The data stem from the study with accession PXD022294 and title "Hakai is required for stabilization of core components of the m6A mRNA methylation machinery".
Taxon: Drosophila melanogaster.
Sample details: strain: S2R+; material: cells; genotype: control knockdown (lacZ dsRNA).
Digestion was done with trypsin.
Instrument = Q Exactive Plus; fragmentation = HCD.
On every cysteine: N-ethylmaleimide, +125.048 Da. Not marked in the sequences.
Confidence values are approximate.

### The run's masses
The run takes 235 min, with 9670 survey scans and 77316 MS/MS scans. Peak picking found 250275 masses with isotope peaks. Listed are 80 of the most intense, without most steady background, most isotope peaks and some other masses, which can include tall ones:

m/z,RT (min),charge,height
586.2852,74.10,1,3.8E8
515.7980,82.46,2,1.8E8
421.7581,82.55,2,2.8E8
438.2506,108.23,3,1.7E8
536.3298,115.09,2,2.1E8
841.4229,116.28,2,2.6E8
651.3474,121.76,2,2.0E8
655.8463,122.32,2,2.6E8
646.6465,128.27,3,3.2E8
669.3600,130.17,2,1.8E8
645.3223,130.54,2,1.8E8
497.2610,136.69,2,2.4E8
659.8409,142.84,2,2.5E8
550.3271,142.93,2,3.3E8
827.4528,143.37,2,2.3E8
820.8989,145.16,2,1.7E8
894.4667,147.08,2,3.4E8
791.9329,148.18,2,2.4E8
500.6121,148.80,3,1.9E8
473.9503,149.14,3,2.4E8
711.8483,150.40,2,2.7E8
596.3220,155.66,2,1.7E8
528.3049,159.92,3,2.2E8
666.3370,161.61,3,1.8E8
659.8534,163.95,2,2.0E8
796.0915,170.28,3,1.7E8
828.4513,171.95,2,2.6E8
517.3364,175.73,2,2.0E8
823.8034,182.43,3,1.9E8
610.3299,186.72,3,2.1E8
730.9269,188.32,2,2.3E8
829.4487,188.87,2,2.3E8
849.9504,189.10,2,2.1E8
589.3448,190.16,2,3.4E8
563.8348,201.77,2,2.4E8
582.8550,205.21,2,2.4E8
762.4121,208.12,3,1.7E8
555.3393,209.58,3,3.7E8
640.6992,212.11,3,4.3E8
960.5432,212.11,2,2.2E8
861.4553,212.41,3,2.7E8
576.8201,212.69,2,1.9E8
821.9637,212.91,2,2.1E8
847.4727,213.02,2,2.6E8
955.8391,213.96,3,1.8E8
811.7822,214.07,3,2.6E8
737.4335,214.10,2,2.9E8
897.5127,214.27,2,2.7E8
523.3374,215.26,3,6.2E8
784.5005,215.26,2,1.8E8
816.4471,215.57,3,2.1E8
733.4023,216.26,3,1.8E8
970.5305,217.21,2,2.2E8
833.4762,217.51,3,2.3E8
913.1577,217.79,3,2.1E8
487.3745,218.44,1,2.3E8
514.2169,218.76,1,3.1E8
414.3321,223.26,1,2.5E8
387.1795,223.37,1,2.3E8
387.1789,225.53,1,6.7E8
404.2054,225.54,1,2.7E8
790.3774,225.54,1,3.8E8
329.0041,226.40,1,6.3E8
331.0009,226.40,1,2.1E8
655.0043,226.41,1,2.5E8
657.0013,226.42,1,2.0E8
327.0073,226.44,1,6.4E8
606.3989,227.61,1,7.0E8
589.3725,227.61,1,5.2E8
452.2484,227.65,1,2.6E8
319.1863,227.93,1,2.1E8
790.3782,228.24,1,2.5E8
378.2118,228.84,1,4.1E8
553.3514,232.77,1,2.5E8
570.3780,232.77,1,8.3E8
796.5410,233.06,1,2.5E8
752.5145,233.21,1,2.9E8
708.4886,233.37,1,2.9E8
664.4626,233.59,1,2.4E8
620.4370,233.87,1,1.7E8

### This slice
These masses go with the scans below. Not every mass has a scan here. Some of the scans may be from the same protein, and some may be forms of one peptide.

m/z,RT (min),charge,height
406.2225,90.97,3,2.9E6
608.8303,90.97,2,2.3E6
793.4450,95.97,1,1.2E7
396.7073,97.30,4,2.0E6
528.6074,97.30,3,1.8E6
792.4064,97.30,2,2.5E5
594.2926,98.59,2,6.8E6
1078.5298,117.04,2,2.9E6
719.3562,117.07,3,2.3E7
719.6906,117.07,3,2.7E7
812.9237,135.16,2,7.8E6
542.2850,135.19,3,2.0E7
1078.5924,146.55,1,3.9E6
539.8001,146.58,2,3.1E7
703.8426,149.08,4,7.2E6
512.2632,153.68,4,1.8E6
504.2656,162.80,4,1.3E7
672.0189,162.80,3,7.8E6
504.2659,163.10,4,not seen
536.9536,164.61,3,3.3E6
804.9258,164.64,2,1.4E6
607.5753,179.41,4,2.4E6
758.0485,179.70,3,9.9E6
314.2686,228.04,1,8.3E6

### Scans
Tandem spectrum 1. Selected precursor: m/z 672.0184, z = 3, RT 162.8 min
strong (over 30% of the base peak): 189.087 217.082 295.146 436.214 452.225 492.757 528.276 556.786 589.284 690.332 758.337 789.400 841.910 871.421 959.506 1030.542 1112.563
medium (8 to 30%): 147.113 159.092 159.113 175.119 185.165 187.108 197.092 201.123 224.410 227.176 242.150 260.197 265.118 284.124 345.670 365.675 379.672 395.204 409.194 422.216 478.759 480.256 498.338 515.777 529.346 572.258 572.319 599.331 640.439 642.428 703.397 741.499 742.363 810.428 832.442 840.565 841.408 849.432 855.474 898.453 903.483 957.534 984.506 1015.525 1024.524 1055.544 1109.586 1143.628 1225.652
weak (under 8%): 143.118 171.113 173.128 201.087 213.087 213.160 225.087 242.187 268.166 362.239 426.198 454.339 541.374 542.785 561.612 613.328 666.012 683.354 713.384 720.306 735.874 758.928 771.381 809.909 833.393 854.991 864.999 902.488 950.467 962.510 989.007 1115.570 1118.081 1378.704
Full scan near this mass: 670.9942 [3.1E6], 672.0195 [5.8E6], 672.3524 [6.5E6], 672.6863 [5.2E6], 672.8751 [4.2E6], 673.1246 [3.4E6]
Marked peaks: 175.12 -> y1 +R, 395.20 -> y3 +YG, 452.23 -> y4 +G, 589.28 -> y5 +H, 295.15 -> y5^2, 690.33 -> y6 +T, 345.67 -> y6^2, 789.40 -> y7 +V, 902.49 -> y8 +I, 959.51 -> y9 +G, 480.26 -> y9^2, 1030.54 -> y10 +A, 515.78 -> y10^2, 1143.63 -> y11 +L, 572.32 -> y11^2, 409.19 -> b3 +RHD, 572.26 -> b4 +Y, 758.34 -> b5 +W, 379.67 -> b5^2, 871.42 -> b6 +L, 436.21 -> b6^2, 984.51 -> b7 +L, 492.76 -> b7^2, 1055.54 -> b8 +A, 528.28 -> b8^2, 1112.56 -> b9 +G, 556.79 -> b9^2, 1225.65 -> b10 +I, 613.33 -> b10^2, 713.38 -> b12^2 +VT, 810.43 -> b14^2 +HG, 666.01 -> precursor-H2O^3, 143.12 -> int. GI-CO, 171.11 -> int. GI, 173.13 -> int. VT-CO, 185.17 -> int. IV-CO, 201.12 -> int. VT, 213.16 -> int. IV, 227.18 -> int. LL, 242.15 -> int. LAG, 159.09 -> imm(W)
Top candidate: RHDYWLLAGIVTHGYGR
Probability: 99%

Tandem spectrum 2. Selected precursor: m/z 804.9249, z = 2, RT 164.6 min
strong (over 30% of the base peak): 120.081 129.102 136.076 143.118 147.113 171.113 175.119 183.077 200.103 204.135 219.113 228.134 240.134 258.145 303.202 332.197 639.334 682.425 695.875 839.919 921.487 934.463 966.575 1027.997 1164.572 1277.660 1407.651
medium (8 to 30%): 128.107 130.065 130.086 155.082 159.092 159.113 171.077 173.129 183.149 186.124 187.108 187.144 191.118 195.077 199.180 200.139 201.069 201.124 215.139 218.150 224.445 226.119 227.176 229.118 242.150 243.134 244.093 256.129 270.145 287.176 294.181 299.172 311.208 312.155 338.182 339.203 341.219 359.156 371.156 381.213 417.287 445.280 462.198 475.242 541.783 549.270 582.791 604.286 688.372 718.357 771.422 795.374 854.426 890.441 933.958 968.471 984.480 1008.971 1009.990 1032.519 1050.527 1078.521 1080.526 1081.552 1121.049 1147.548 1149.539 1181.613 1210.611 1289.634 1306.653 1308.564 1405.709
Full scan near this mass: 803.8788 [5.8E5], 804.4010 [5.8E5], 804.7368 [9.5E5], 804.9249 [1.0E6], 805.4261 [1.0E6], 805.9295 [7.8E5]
Marked peaks: 147.11 -> y1 +K, 204.14 -> y2 +G, 303.20 -> y3 +V, 549.27 -> y5 +MD, 921.49 -> y8 +PFK, 1050.53 -> y9 +E, 1164.57 -> y10 +N, 582.79 -> y10^2, 1277.66 -> y11 +I, 639.33 -> y11^2, 695.88 -> y12^2 +I, 219.11 -> b2 +FA, 332.20 -> b3 +I, 445.28 -> b4 +I, 688.37 -> b6 +NE, 1306.65 -> b11, 1405.71 -> b12 +V, 129.10 -> y1-H2O, 130.09 -> y1-NH3, 186.12 -> y2-H2O, 187.11 -> y2-NH3, 1032.52 -> y9-H2O, 1147.55 -> y10-NH3, 1289.63 -> b11-NH3, 191.12 -> a2, 417.29 -> a4, 341.22 -> int. IIN, 718.36 -> int. PFKMDV, 120.08 -> imm(F)
Top candidate: FAIINEPFKMDVGK
Probability: 99%

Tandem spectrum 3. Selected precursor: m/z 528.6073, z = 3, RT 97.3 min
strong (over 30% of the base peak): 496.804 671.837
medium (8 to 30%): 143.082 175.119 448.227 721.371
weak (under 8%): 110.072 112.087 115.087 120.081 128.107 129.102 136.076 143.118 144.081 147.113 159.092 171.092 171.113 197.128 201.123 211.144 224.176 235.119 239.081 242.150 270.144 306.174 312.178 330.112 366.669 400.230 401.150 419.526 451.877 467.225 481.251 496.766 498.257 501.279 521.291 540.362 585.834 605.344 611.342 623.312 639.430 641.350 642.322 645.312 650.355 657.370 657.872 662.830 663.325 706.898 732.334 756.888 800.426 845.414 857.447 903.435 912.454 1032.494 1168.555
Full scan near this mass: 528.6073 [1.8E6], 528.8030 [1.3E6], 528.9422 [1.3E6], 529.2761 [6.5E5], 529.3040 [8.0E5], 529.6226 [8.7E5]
Marked peaks: 175.12 -> y1 +R, 312.18 -> y2 +H, 498.26 -> y3 +W, 611.34 -> y4 +I, 306.17 -> y4^2, 1032.49 -> y7 +EYE, 623.31 -> y9^2 +GR, 671.84 -> y10^2 +P, 448.23 -> y10^3, 721.37 -> y11^2 +V, 481.25 -> y11^3, 756.89 -> y12^2 +A, 143.08 -> b2 +AA, 242.15 -> b3 +V, 662.83 -> y10-H2O^2, 663.33 -> y10-NH3^2, 115.09 -> a2, 143.12 -> int. AV-CO, 171.11 -> int. AV, 197.13 -> int. VP, 732.33 -> int. PGREYE, 110.07 -> imm(H), 112.09 -> imm(R-NH3), 136.08 -> imm(Y), 159.09 -> imm(W)
Top candidate: AAVPGREYEIWHR
Probability: 99%

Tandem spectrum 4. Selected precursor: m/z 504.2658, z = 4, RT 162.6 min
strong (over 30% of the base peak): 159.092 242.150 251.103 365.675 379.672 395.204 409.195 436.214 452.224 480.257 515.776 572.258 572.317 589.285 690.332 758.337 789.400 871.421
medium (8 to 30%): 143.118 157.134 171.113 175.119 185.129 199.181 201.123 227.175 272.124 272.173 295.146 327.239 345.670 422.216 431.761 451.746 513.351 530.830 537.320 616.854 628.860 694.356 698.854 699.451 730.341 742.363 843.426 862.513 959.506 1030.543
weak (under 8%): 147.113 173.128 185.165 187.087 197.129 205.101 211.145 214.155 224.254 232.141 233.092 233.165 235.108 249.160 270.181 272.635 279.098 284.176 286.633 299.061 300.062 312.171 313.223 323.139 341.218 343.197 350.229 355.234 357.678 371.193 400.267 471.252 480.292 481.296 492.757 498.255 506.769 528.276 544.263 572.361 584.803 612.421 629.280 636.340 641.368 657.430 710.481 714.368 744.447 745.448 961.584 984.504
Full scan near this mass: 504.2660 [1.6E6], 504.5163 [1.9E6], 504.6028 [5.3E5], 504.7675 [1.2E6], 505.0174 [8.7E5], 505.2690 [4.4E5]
Same neutral mass as scan 1, in a different charge state and at about the same time. Recurring here: scan 1's y6, y6^2, y7, y9, y9^2, y10, y10^2 and y11^2.
Marked peaks: 175.12 -> y1 +R, 232.14 -> y2 +G, 395.20 -> y3 +Y, 452.22 -> y4 +G, 589.29 -> y5 +H, 295.15 -> y5^2, 690.33 -> y6 +T, 345.67 -> y6^2, 789.40 -> y7 +V, 451.75 -> y8^2 +I, 959.51 -> y9 +G, 480.26 -> y9^2, 1030.54 -> y10 +A, 515.78 -> y10^2, 572.32 -> y11^2 +L, 628.86 -> y12^2 +L, 409.20 -> b3 +RHD, 205.10 -> b3^2, 572.26 -> b4 +Y, 286.63 -> b4^2, 758.34 -> b5 +W, 379.67 -> b5^2, 871.42 -> b6 +L, 436.21 -> b6^2, 984.50 -> b7 +L, 492.76 -> b7^2, 528.28 -> b8^2 +A, 471.25 -> y9-H2O^2, 506.77 -> y10-H2O^2, 544.26 -> a4, 730.34 -> a5, 843.43 -> a6, 143.12 -> int. GI-CO, 157.13 -> int. LA-CO, 171.11 -> int. GI, 173.13 -> int. VT-CO, 185.13 -> int. LA, 199.18 -> int. LL-CO, 201.12 -> int. VT, 227.18 -> int. LL, 242.15 -> int. LAG, 251.10 -> int. DY-CO, 270.18 -> int. GIV, 279.10 -> int. DY, 341.22 -> int. AGIV, 355.23 -> int. LLAG, 159.09 -> imm(W)
Top candidate: RHDYWLLAGIVTHGYGR
Probability: 99%

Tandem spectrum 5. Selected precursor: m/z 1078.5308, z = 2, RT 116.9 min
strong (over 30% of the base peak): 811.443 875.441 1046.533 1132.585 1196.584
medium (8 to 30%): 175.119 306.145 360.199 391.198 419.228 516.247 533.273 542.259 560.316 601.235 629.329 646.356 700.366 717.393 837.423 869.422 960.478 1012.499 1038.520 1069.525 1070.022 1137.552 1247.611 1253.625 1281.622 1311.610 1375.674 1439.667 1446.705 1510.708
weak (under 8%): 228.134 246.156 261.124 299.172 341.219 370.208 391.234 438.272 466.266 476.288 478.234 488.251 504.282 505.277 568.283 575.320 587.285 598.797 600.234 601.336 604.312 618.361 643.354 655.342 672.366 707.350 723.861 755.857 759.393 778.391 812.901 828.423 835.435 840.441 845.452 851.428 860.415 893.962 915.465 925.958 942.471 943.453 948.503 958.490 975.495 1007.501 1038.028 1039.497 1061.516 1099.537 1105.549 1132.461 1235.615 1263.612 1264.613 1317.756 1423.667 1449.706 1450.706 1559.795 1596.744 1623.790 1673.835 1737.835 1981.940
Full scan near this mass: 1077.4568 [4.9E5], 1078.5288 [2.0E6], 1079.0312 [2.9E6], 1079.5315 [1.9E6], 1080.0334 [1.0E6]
Marked peaks: 175.12 -> y1 +R, 246.16 -> y2 +A, 360.20 -> y3 +N, 560.32 -> y5 +SL, 707.35 -> y6 +M[Oxidation], 778.39 -> y7 +A, 875.44 -> y8 +P, 1012.50 -> y9 +H, 1099.54 -> y10 +S, 1196.58 -> y11 +P, 598.80 -> y11^2, 1311.61 -> y12 +D, 1439.67 -> y13 +Q, 1510.71 -> y14 +A, 755.86 -> y14^2, 1623.79 -> y15 +L, 1737.84 -> y16 +N, 869.42 -> y16^2, 925.96 -> y17^2 +L, 1007.50 -> y18^2 +Y, 306.15 -> b3 +AAY, 419.23 -> b4 +L, 533.27 -> b5 +N, 646.36 -> b6 +L, 717.39 -> b7 +A, 845.45 -> b8 +Q, 960.48 -> b9 +D, 1281.62 -> b12 +PSH, 1449.71 -> b14 +PA, 1596.74 -> b15 +M[Oxidation], 1981.94 -> b19, 643.35 -> y6-CH4SO, 811.44 -> y8-CH4SO, 948.50 -> y9-CH4SO, 1132.59 -> y11-CH4SO, 1247.61 -> y12-CH4SO, 1375.67 -> y13-CH4SO, 1446.71 -> y14-CH4SO, 723.86 -> y14-CH4SO^2, 1559.80 -> y15-CH4SO, 1673.84 -> y16-CH4SO, 837.42 -> y16-CH4SO^2, 860.42 -> y16-H2O^2, 893.96 -> y17-CH4SO^2, 975.50 -> y18-CH4SO^2, 516.25 -> b5-NH3, 629.33 -> b6-NH3, 700.37 -> b7-NH3, 828.42 -> b8-NH3, 942.47 -> b9-H2O, 943.45 -> b9-NH3, 1263.61 -> b12-H2O, 391.23 -> a4, 505.28 -> a5, 618.36 -> a6, 1253.63 -> a12, 1046.53 -> precursor-CH4SO^2, 1069.53 -> precursor-H2O^2, 1070.02 -> precursor-NH3^2, 228.13 -> int. LN, 299.17 -> int. NLA, 341.22 -> int. LNL, 391.20 -> int. YLN, 504.28 -> int. YLNL, 1264.61 -> b12-H2O isotope, 1450.71 -> b14 isotope
Top candidate: AAYLNLAQDPSHPAM[Oxidation]SLNAR
Probability: 99%

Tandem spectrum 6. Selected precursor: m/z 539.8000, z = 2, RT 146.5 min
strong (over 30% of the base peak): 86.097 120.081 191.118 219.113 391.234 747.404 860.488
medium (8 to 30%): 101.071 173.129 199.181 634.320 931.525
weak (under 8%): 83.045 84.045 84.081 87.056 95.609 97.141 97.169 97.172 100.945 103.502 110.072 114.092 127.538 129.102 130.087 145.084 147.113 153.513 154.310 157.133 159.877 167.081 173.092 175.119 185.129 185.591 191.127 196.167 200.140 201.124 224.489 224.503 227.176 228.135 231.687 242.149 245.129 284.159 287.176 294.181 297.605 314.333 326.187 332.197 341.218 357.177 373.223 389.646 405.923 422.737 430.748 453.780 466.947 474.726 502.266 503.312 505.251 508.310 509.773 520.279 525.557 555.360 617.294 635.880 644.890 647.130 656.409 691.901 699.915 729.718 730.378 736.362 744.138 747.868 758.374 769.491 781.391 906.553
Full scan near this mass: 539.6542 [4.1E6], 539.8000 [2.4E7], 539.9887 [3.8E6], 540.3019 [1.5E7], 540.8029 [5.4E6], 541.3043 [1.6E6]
Relative to scan 2, this peptide measures about 530.25 Da lighter. Recurring here: that scan's b2, b3 and y1. Moved by the same mass, divided by the ion's charge: that scan's y8 to 391.23 (y3 here), y9 to 520.28 (y4 here), y10 to 634.32 (y5 here), y11 to 747.40 (y6 here), y12^2 to 430.75 (y7^2 here).
Marked peaks: 147.11 -> y1 +K, 294.18 -> y2 +F, 391.23 -> y3 +P, 520.28 -> y4 +E, 634.32 -> y5 +N, 747.40 -> y6 +I, 860.49 -> y7 +I, 430.75 -> y7^2, 931.53 -> y8 +A, 219.11 -> b2 +FA, 332.20 -> b3 +I, 129.10 -> y1-H2O, 130.09 -> y1-NH3, 373.22 -> y3-H2O, 502.27 -> y4-H2O, 617.29 -> y5-NH3, 730.38 -> y6-NH3, 191.12 -> a2, 157.13 -> int. AI-CO, 185.13 -> int. AI, 199.18 -> int. II-CO, 200.14 -> int. IN-CO, 227.18 -> int. II, 228.14 -> int. IN, 245.13 -> int. PF, 341.22 -> int. IIN, 357.18 -> int. INE, 84.05 -> imm(E-H2O), 84.08 -> imm(K-NH3), 86.10 -> imm(L/I), 87.06 -> imm(N), 120.08 -> imm(F)
Top candidate: FAIINEPFK
Probability: 99%
Likely also present: SLQPSVVHITGPLIR (3+), giving 175.12 -> y1, 201.12 -> b2, 555.36 -> y5, 656.41 -> y6, 769.49 -> y7, 906.55 -> y8

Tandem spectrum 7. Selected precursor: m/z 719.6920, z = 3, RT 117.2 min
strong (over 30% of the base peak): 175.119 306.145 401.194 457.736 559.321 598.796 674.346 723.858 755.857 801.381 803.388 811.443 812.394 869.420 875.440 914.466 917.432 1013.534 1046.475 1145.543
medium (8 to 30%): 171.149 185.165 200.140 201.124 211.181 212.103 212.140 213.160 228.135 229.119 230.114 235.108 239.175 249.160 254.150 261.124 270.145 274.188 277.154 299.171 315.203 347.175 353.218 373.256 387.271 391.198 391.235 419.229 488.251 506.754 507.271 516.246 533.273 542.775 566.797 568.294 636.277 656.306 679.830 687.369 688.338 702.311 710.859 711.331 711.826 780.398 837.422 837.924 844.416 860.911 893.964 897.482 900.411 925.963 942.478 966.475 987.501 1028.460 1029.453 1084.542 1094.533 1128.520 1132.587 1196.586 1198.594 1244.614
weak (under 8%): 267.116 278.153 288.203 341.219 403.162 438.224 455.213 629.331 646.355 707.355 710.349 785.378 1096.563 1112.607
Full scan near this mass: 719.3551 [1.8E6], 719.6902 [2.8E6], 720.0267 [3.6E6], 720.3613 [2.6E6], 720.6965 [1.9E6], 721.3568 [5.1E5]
Marked peaks: 175.12 -> y1 +R, 707.36 -> y6, 875.44 -> y8 +PA, 438.22 -> y8^2, 506.75 -> y9^2 +H, 1196.59 -> y11 +PS, 598.80 -> y11^2, 656.31 -> y12^2 +D, 755.86 -> y14^2 +AQ, 812.39 -> y15^2 +L, 869.42 -> y16^2 +N, 925.96 -> y17^2 +L, 306.15 -> b3 +AAY, 419.23 -> b4 +L, 533.27 -> b5 +N, 646.36 -> b6 +L, 811.44 -> y8-CH4SO, 1132.59 -> y11-CH4SO, 566.80 -> y11-CH4SO^2, 711.33 -> y13-H2O^2, 711.83 -> y13-NH3^2, 723.86 -> y14-CH4SO^2, 780.40 -> y15-CH4SO^2, 803.39 -> y15-H2O^2, 837.42 -> y16-CH4SO^2, 860.91 -> y16-NH3^2, 893.96 -> y17-CH4SO^2, 516.25 -> b5-NH3, 629.33 -> b6-NH3, 942.48 -> b9-H2O, 278.15 -> a3, 391.24 -> a4, 299.17 -> int. NLA, 341.22 -> int. LNL, 391.20 -> int. YLN, 403.16 -> int. PAM[Oxidation]S, 837.92 -> y16-CH4SO^2 isotope
Top candidate: AAYLNLAQDPSHPAM[Oxidation]SLNAR picked at isotope +1
Probability: 99%

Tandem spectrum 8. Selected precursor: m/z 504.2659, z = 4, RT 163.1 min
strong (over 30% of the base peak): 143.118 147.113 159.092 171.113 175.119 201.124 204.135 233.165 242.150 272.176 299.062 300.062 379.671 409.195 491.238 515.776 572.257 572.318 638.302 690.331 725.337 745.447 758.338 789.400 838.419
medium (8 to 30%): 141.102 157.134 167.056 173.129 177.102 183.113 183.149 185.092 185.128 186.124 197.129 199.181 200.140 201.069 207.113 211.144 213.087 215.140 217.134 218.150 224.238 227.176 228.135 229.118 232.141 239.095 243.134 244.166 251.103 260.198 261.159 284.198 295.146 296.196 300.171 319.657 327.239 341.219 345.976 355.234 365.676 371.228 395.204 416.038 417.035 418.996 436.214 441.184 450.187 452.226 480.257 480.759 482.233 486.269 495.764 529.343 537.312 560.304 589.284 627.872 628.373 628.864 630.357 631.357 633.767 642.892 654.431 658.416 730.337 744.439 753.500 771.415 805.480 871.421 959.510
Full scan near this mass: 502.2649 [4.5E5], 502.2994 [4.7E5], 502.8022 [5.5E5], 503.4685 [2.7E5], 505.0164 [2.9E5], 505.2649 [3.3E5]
The same precursor as scan 4 and at about the same time. Shared peaks include scan 4's y5^2, y6, y7, y9, y9^2, y10^2, y11^2 and y12^2.
Marked peaks: 175.12 -> y1 +R, 232.14 -> y2 +G, 395.20 -> y3 +Y, 452.23 -> y4 +G, 589.28 -> y5 +H, 295.15 -> y5^2, 690.33 -> y6 +T, 789.40 -> y7 +V, 959.51 -> y9 +GI, 480.26 -> y9^2, 515.78 -> y10^2 +A, 572.32 -> y11^2 +L, 628.86 -> y12^2 +L, 409.20 -> b3 +RHD, 572.26 -> b4 +Y, 758.34 -> b5 +W, 379.67 -> b5^2, 871.42 -> b6 +L, 436.21 -> b6^2, 242.15 -> int. LAG, 341.22 -> int. AGIV, 355.23 -> int. LLAG, 371.23 -> int. GIVT, 159.09 -> imm(W), 480.76 -> y9^2 isotope
Top candidate: RHDYWLLAGIVTHGYGR
Probability: 99%

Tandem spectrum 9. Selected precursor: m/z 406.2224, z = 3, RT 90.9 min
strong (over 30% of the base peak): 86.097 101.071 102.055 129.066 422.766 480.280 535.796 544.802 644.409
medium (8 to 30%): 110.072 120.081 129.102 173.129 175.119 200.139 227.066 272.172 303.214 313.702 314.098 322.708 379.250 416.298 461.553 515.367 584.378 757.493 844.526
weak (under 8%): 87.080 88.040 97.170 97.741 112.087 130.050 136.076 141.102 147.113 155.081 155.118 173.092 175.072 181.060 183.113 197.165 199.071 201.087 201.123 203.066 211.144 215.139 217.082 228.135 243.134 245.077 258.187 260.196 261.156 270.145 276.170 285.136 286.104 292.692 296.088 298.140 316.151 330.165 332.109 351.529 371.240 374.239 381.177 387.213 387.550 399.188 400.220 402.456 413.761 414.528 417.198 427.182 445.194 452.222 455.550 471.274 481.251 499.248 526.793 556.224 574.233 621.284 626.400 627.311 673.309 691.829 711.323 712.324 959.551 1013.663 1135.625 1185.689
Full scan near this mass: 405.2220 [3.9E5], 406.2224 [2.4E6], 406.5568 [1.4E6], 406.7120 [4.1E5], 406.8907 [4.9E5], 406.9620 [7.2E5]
Marked peaks: 175.12 -> y1 +R, 303.21 -> y2 +K, 416.30 -> y3 +L, 515.37 -> y4 +V, 258.19 -> y4^2, 644.41 -> y5 +E, 322.71 -> y5^2, 757.49 -> y6 +L, 379.25 -> y6^2, 844.53 -> y7 +S, 422.77 -> y7^2, 959.55 -> y8 +D, 480.28 -> y8^2, 544.80 -> y9^2 +E, 387.21 -> y10^3 +A, 129.07 -> b2 +GA, 200.14 -> y3-NH3^2, 626.40 -> y5-H2O, 313.70 -> y5-H2O^2, 413.76 -> y7-H2O^2, 471.27 -> y8-H2O^2, 535.80 -> y9-H2O^2, 101.07 -> a2, 400.22 -> precursor-H2O^3, 173.09 -> int. AE-CO, 173.13 -> int. SL-CO, 175.07 -> int. DS-CO, 183.11 -> int. SL-H2O, 201.09 -> int. AE, 201.12 -> int. SL, 203.07 -> int. DS, 215.14 -> int. LE-CO, 217.08 -> int. ED-CO, 227.07 -> int. ED-H2O, 243.13 -> int. LE, 245.08 -> int. ED, 298.14 -> int. DSL-H2O, 314.10 -> int. EDS-H2O, 316.15 -> int. DSL, 330.17 -> int. SLE, 332.11 -> int. EDS, 445.19 -> int. EDSL, 86.10 -> imm(L/I), 88.04 -> imm(D), 102.06 -> imm(E), 112.09 -> imm(R-NH3)
Top candidate: GAEDSLEVLKR
Probability: 99%

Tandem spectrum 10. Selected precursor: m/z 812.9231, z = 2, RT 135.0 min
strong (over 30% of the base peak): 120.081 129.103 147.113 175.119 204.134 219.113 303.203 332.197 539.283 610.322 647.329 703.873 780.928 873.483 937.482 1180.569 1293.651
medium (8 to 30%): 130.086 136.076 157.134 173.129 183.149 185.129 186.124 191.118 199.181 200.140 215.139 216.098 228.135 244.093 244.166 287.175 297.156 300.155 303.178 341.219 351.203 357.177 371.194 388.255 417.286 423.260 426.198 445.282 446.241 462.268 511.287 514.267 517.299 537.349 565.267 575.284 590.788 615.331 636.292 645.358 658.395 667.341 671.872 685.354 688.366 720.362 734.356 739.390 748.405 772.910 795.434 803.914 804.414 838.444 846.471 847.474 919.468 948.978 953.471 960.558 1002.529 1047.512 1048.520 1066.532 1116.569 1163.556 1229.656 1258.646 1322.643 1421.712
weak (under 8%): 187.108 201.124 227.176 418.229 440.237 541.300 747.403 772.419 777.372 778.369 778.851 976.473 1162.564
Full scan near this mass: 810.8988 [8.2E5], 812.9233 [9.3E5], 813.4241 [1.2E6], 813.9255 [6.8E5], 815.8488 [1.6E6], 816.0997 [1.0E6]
Relative to scan 2, this peptide measures about 16.00 Da heavier. The peaks in common include scan 2's b2, b3, b4, b6, y1, y2 and y3. Moved by the same mass: scan 2's b11 to 1322.64, b12 to 1421.71, y5 to 565.27, y8 to 937.48, y9 to 1066.53.
Marked peaks: 147.11 -> y1 +K, 204.13 -> y2 +G, 303.20 -> y3 +V, 418.23 -> y4 +D, 565.27 -> y5 +M[Oxidation], 937.48 -> y8 +PFK, 1066.53 -> y9 +E, 1180.57 -> y10 +N, 590.79 -> y10^2, 1293.65 -> y11 +I, 647.33 -> y11^2, 703.87 -> y12^2 +I, 739.39 -> y13^2 +A, 219.11 -> b2 +FA, 332.20 -> b3 +I, 445.28 -> b4 +I, 688.37 -> b6 +NE, 1322.64 -> b11, 1421.71 -> b12 +V, 129.10 -> y1-H2O, 130.09 -> y1-NH3, 186.12 -> y2-H2O, 187.11 -> y2-NH3, 873.48 -> y8-CH4SO, 919.47 -> y8-H2O, 1002.53 -> y9-CH4SO, 1048.52 -> y9-H2O, 1116.57 -> y10-CH4SO, 1162.56 -> y10-H2O, 1229.66 -> y11-CH4SO, 615.33 -> y11-CH4SO^2, 671.87 -> y12-CH4SO^2, 1258.65 -> b11-CH4SO, 191.12 -> a2, 417.29 -> a4, 780.93 -> precursor-CH4SO^2, 803.91 -> precursor-H2O^2, 804.41 -> precursor-NH3^2, 157.13 -> int. AI-CO, 185.13 -> int. AI, 199.18 -> int. II-CO, 200.14 -> int. IN-CO, 216.10 -> int. NE-CO, 227.18 -> int. II, 228.14 -> int. IN, 244.09 -> int. NE, 341.22 -> int. IIN, 357.18 -> int. INE, 734.36 -> int. PFKM[Oxidation]DV, 120.08 -> imm(F)
Top candidate: FAIINEPFKM[Oxidation]DVGK
Probability: 99%

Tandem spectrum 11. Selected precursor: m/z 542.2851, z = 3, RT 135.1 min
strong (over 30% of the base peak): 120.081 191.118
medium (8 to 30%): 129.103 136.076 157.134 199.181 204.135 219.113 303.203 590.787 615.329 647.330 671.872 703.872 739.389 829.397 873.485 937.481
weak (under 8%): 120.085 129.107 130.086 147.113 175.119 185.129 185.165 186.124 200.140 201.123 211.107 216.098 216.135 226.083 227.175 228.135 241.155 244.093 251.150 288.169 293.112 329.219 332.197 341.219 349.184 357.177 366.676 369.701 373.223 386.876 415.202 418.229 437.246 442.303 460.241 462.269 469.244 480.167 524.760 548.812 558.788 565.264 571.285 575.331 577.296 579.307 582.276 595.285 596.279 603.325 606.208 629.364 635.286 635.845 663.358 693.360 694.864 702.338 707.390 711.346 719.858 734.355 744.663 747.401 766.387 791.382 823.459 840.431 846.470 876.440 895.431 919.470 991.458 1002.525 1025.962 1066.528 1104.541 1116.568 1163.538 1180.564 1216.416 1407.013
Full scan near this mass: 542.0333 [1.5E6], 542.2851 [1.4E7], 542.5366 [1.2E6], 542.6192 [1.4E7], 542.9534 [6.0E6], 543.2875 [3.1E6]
The same neutral mass as scan 10, at another charge and at about the same time. Recurring here: that scan's y5, y8, y9, y10, y10^2, y11^2, y12^2 and y13^2.
Marked peaks: 147.11 -> y1 +K, 204.14 -> y2 +G, 303.20 -> y3 +V, 418.23 -> y4 +D, 565.26 -> y5 +M[Oxidation], 693.36 -> y6 +K, 840.43 -> y7 +F, 937.48 -> y8 +P, 469.24 -> y8^2, 1066.53 -> y9 +E, 1180.56 -> y10 +N, 590.79 -> y10^2, 647.33 -> y11^2 +I, 703.87 -> y12^2 +I, 739.39 -> y13^2 +A, 219.11 -> b2 +FA, 332.20 -> b3 +I, 129.10 -> y1-H2O, 130.09 -> y1-NH3, 186.12 -> y2-H2O, 629.36 -> y6-CH4SO, 873.49 -> y8-CH4SO, 919.47 -> y8-H2O, 437.25 -> y8-CH4SO^2, 460.24 -> y8-H2O^2, 1002.53 -> y9-CH4SO, 524.76 -> y9-H2O^2, 1116.57 -> y10-CH4SO, 1163.54 -> y10-NH3, 558.79 -> y10-CH4SO^2, 582.28 -> y10-NH3^2, 615.33 -> y11-CH4SO^2, 671.87 -> y12-CH4SO^2, 694.86 -> y12-H2O^2, 707.39 -> y13-CH4SO^2, 191.12 -> a2, 157.13 -> int. AI-CO, 185.13 -> int. AI, 199.18 -> int. II-CO, 200.14 -> int. IN-CO, 216.10 -> int. NE-CO, 226.08 -> int. NE-H2O, 227.18 -> int. II, 228.14 -> int. IN, 244.09 -> int. NE, 341.22 -> int. IIN, 357.18 -> int. INE, 373.22 -> int. PFK, 635.29 -> int. PFKM[Oxidation]D, 734.36 -> int. PFKM[Oxidation]DV, 120.08 -> imm(F)
Top candidate: FAIINEPFKM[Oxidation]DVGK
Probability: 99%

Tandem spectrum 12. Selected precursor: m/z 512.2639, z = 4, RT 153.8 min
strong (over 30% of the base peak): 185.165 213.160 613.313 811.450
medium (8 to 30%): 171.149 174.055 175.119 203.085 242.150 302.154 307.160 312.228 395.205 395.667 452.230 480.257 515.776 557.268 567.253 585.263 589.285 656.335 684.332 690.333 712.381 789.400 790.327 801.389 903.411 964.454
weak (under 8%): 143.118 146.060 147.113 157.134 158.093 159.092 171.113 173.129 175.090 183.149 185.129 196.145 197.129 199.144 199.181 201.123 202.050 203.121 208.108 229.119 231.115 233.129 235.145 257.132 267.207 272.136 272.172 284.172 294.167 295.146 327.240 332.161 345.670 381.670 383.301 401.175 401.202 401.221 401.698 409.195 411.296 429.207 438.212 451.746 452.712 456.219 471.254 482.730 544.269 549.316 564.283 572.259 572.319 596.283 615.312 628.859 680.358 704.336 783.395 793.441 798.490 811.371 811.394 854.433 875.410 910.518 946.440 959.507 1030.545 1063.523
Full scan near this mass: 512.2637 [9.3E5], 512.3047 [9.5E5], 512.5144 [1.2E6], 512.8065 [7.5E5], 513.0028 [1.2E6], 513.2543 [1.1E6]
Compared with scan 8, the neutral mass is about 31.99 Da heavier. Shared peaks include that scan's y5^2, y6, y7, y9, y9^2, y10^2, y11^2 and y12^2. Moved by the same mass, divided by the ion's charge: that scan's b5 to 790.33, b5^2 to 395.67, b6 to 903.41.
Marked peaks: 175.12 -> y1 +R, 395.21 -> y3 +YG, 452.23 -> y4 +G, 589.29 -> y5 +H, 295.15 -> y5^2, 690.33 -> y6 +T, 345.67 -> y6^2, 789.40 -> y7 +V, 451.75 -> y8^2 +I, 959.51 -> y9 +G, 480.26 -> y9^2, 1030.55 -> y10 +A, 515.78 -> y10^2, 572.32 -> y11^2 +L, 628.86 -> y12^2 +L, 294.17 -> b2 +RH, 409.20 -> b3 +D, 572.26 -> b4 +Y, 790.33 -> b5 +W[Dioxidation], 395.67 -> b5^2, 903.41 -> b6 +L, 544.27 -> b8^2 +LA, 158.09 -> y1-NH3, 471.25 -> y9-H2O^2, 242.15 -> int. LAG, 159.09 -> imm(W)
Top candidate: RHDYW[Dioxidation]LLAGIVTHGYGR
Probability: 90%

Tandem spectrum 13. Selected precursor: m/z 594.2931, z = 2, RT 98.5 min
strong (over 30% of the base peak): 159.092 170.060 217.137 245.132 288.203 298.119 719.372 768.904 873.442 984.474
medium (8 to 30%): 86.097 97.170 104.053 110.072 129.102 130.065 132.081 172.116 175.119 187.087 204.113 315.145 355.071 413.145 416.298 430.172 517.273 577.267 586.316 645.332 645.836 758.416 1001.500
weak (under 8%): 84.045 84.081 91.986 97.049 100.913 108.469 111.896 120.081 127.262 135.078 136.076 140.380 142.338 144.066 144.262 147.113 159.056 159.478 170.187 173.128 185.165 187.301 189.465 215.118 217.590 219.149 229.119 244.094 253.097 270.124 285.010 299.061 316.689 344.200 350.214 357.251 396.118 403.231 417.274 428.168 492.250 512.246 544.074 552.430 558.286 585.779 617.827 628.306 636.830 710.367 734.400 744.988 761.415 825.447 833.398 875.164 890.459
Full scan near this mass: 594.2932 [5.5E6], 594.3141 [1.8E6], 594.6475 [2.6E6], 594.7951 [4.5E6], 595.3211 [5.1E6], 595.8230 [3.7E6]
Marked peaks: 175.12 -> y1 +R, 288.20 -> y2 +I, 403.23 -> y3 +D, 517.27 -> y4 +N, 645.33 -> y5 +Q, 758.42 -> y6 +I, 873.44 -> y7 +D, 1001.50 -> y8 +Q, 315.15 -> b2 +WQ, 430.17 -> b3 +D, 628.31 -> y5-NH3, 984.47 -> y8-NH3, 492.25 -> y8-H2O^2, 298.12 -> b2-NH3, 413.15 -> b3-NH3, 585.78 -> precursor-NH3^2, 229.12 -> int. DI, 244.09 -> int. QD, 84.05 -> imm(Q-NH3), 86.10 -> imm(L/I), 159.09 -> imm(W)
Top candidate: WQDIQNDIR
Probability: 99%

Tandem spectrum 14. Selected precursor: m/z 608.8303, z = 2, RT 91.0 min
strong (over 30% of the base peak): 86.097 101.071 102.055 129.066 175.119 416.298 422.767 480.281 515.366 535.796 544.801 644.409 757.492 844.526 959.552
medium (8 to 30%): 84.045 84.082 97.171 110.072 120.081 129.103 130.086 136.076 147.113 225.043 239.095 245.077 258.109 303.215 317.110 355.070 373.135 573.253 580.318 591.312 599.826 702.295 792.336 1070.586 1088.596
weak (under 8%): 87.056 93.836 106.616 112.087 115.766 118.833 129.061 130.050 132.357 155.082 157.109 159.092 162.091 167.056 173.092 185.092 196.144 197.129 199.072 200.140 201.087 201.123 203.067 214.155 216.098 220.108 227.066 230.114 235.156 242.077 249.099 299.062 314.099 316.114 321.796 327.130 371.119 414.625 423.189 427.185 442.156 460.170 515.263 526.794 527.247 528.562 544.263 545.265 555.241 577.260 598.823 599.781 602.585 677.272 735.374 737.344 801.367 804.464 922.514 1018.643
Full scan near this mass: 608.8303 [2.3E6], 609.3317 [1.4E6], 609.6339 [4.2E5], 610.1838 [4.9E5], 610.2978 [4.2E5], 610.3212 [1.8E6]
Same neutral mass as scan 9, at another charge and at about the same time. Shared peaks include scan 9's y4, y5, y6, y7, y7^2, y8, y8^2 and y9^2.
Marked peaks: 175.12 -> y1 +R, 303.22 -> y2 +K, 416.30 -> y3 +L, 515.37 -> y4 +V, 644.41 -> y5 +E, 757.49 -> y6 +L, 844.53 -> y7 +S, 422.77 -> y7^2, 959.55 -> y8 +D, 480.28 -> y8^2, 1088.60 -> y9 +E, 544.80 -> y9^2, 580.32 -> y10^2 +A, 129.07 -> b2 +GA, 258.11 -> b3 +E, 373.14 -> b4 +D, 460.17 -> b5 +S, 573.25 -> b6 +L, 702.30 -> b7 +E, 801.37 -> b8 +V, 157.11 -> y1-H2O, 1070.59 -> y9-H2O, 535.80 -> y9-H2O^2, 442.16 -> b5-H2O, 555.24 -> b6-H2O, 101.07 -> a2, 230.11 -> a3, 599.83 -> precursor-H2O^2, 173.09 -> int. AE-CO, 201.09 -> int. AE, 201.12 -> int. SL, 203.07 -> int. DS, 227.07 -> int. ED-H2O, 245.08 -> int. ED, 316.11 -> int. AED, 84.05 -> imm(E-H2O), 84.08 -> imm(K-NH3), 86.10 -> imm(L/I), 102.06 -> imm(E), 112.09 -> imm(R-NH3)
Top candidate: GAEDSLEVLKR
Probability: 99%

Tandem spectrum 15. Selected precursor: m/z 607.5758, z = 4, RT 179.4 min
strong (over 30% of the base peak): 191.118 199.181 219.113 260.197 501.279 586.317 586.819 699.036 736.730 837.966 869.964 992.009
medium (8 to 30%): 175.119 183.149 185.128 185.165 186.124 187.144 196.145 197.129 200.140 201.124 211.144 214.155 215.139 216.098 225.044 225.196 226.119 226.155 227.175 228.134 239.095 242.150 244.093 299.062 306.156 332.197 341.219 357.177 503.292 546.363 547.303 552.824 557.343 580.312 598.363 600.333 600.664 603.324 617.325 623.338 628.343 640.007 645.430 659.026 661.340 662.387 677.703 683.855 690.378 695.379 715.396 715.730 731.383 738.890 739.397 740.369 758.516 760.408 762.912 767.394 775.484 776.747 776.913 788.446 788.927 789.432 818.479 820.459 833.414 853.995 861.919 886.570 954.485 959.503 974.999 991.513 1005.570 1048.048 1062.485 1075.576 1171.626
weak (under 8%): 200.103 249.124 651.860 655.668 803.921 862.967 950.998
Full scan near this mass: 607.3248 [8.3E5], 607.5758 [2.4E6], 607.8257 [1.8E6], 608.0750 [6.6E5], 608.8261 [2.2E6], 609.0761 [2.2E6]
Marked peaks: 260.20 -> y2 +IK, 820.46 -> y7, 1005.57 -> y9 +GK, 503.29 -> y9^2, 552.82 -> y10^2 +V, 683.86 -> y12^2 +M[Oxidation]D, 869.96 -> y15^2 +PFK, 580.31 -> y15^3, 991.51 -> y17^2 +NE, 661.34 -> y17^3, 1048.05 -> y18^2 +I, 699.04 -> y18^3, 736.73 -> y19^3 +I, 760.41 -> y20^3 +A, 219.11 -> b2 +FA, 332.20 -> b3 +I, 803.92 -> b14^2, 651.86 -> y12-CH4SO^2, 739.40 -> y13-NH3^2, 837.97 -> y15-CH4SO^2, 959.50 -> y17-CH4SO^2, 191.12 -> a2, 341.22 -> int. IIN, 357.18 -> int. INE, 992.01 -> y17^2 isotope
Top candidate: FAIINEPFKM[Oxidation]DVGKGNFLEIK picked at isotope +1
Probability: 99%

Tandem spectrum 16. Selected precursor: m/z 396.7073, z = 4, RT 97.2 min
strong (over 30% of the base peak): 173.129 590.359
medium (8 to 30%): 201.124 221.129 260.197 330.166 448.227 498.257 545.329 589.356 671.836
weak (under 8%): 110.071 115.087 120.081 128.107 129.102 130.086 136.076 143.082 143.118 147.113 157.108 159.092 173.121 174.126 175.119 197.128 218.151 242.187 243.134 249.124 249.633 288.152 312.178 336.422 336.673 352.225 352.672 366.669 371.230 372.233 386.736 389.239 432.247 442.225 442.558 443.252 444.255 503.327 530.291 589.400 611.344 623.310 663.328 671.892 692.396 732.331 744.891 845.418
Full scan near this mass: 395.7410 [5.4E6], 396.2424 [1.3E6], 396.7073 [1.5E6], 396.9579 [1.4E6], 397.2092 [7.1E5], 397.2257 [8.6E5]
The same neutral mass as scan 3, at another charge and at about the same time. The peaks in common include scan 3's b2, y1, y2, y3, y4, y9^2, y10^2 and y10^3.
Marked peaks: 175.12 -> y1 +R, 312.18 -> y2 +H, 498.26 -> y3 +W, 249.63 -> y3^2, 611.34 -> y4 +I, 623.31 -> y9^2, 671.84 -> y10^2 +P, 448.23 -> y10^3, 336.42 -> y10^4, 143.08 -> b2 +AA, 157.11 -> y1-H2O, 663.33 -> y10-NH3^2, 115.09 -> a2, 110.07 -> imm(H), 136.08 -> imm(Y), 159.09 -> imm(W), 336.67 -> y10^4 isotope
Top candidate: AAVPGREYEIWHR
Probability: 99%

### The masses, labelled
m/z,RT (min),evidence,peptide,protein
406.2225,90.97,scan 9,GAEDSLEVLKR,Mi-2
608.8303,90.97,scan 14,GAEDSLEVLKR,Mi-2
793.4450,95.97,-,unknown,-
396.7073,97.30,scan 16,AAVPGREYEIWHR,Mi-2
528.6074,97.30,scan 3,AAVPGREYEIWHR,Mi-2
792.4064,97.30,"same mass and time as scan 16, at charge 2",AAVPGREYEIWHR,Mi-2
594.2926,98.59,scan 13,WQDIQNDIR,Mi-2
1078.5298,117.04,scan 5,AAYLNLAQDPSHPAM[Oxidation]SLNAR,Mi-2
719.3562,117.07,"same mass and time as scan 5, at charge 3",AAYLNLAQDPSHPAM[Oxidation]SLNAR,Mi-2
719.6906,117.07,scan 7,AAYLNLAQDPSHPAM[Oxidation]SLNAR picked at isotope +1,Mi-2
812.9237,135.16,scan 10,FAIINEPFKM[Oxidation]DVGK,Mi-2
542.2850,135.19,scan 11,FAIINEPFKM[Oxidation]DVGK,Mi-2
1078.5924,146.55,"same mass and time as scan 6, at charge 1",FAIINEPFK,Mi-2
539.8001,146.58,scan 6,FAIINEPFK,Mi-2
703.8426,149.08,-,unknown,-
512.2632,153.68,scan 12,RHDYW[Dioxidation]LLAGIVTHGYGR,Mi-2
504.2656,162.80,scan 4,RHDYWLLAGIVTHGYGR,Mi-2
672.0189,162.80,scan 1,RHDYWLLAGIVTHGYGR,Mi-2
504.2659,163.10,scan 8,RHDYWLLAGIVTHGYGR,Mi-2
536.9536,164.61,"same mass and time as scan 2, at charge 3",FAIINEPFKMDVGK,Mi-2
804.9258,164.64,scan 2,FAIINEPFKMDVGK,Mi-2
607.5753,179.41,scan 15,FAIINEPFKM[Oxidation]DVGKGNFLEIK picked at isotope +1,Mi-2
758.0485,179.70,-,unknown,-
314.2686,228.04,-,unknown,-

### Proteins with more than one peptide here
- Scans 1, 2, 3, 4, 5, 6, 7, 8, 9, 10, 11, 12, 13, 14, 15 and 16: 8 peptides of Chromodomain-helicase-DNA-binding protein Mi-2 homolog (Mi-2, O97159). These scans cover residues 1715-1725, 1749-1808 and 1832-1851 of its 1982 residues.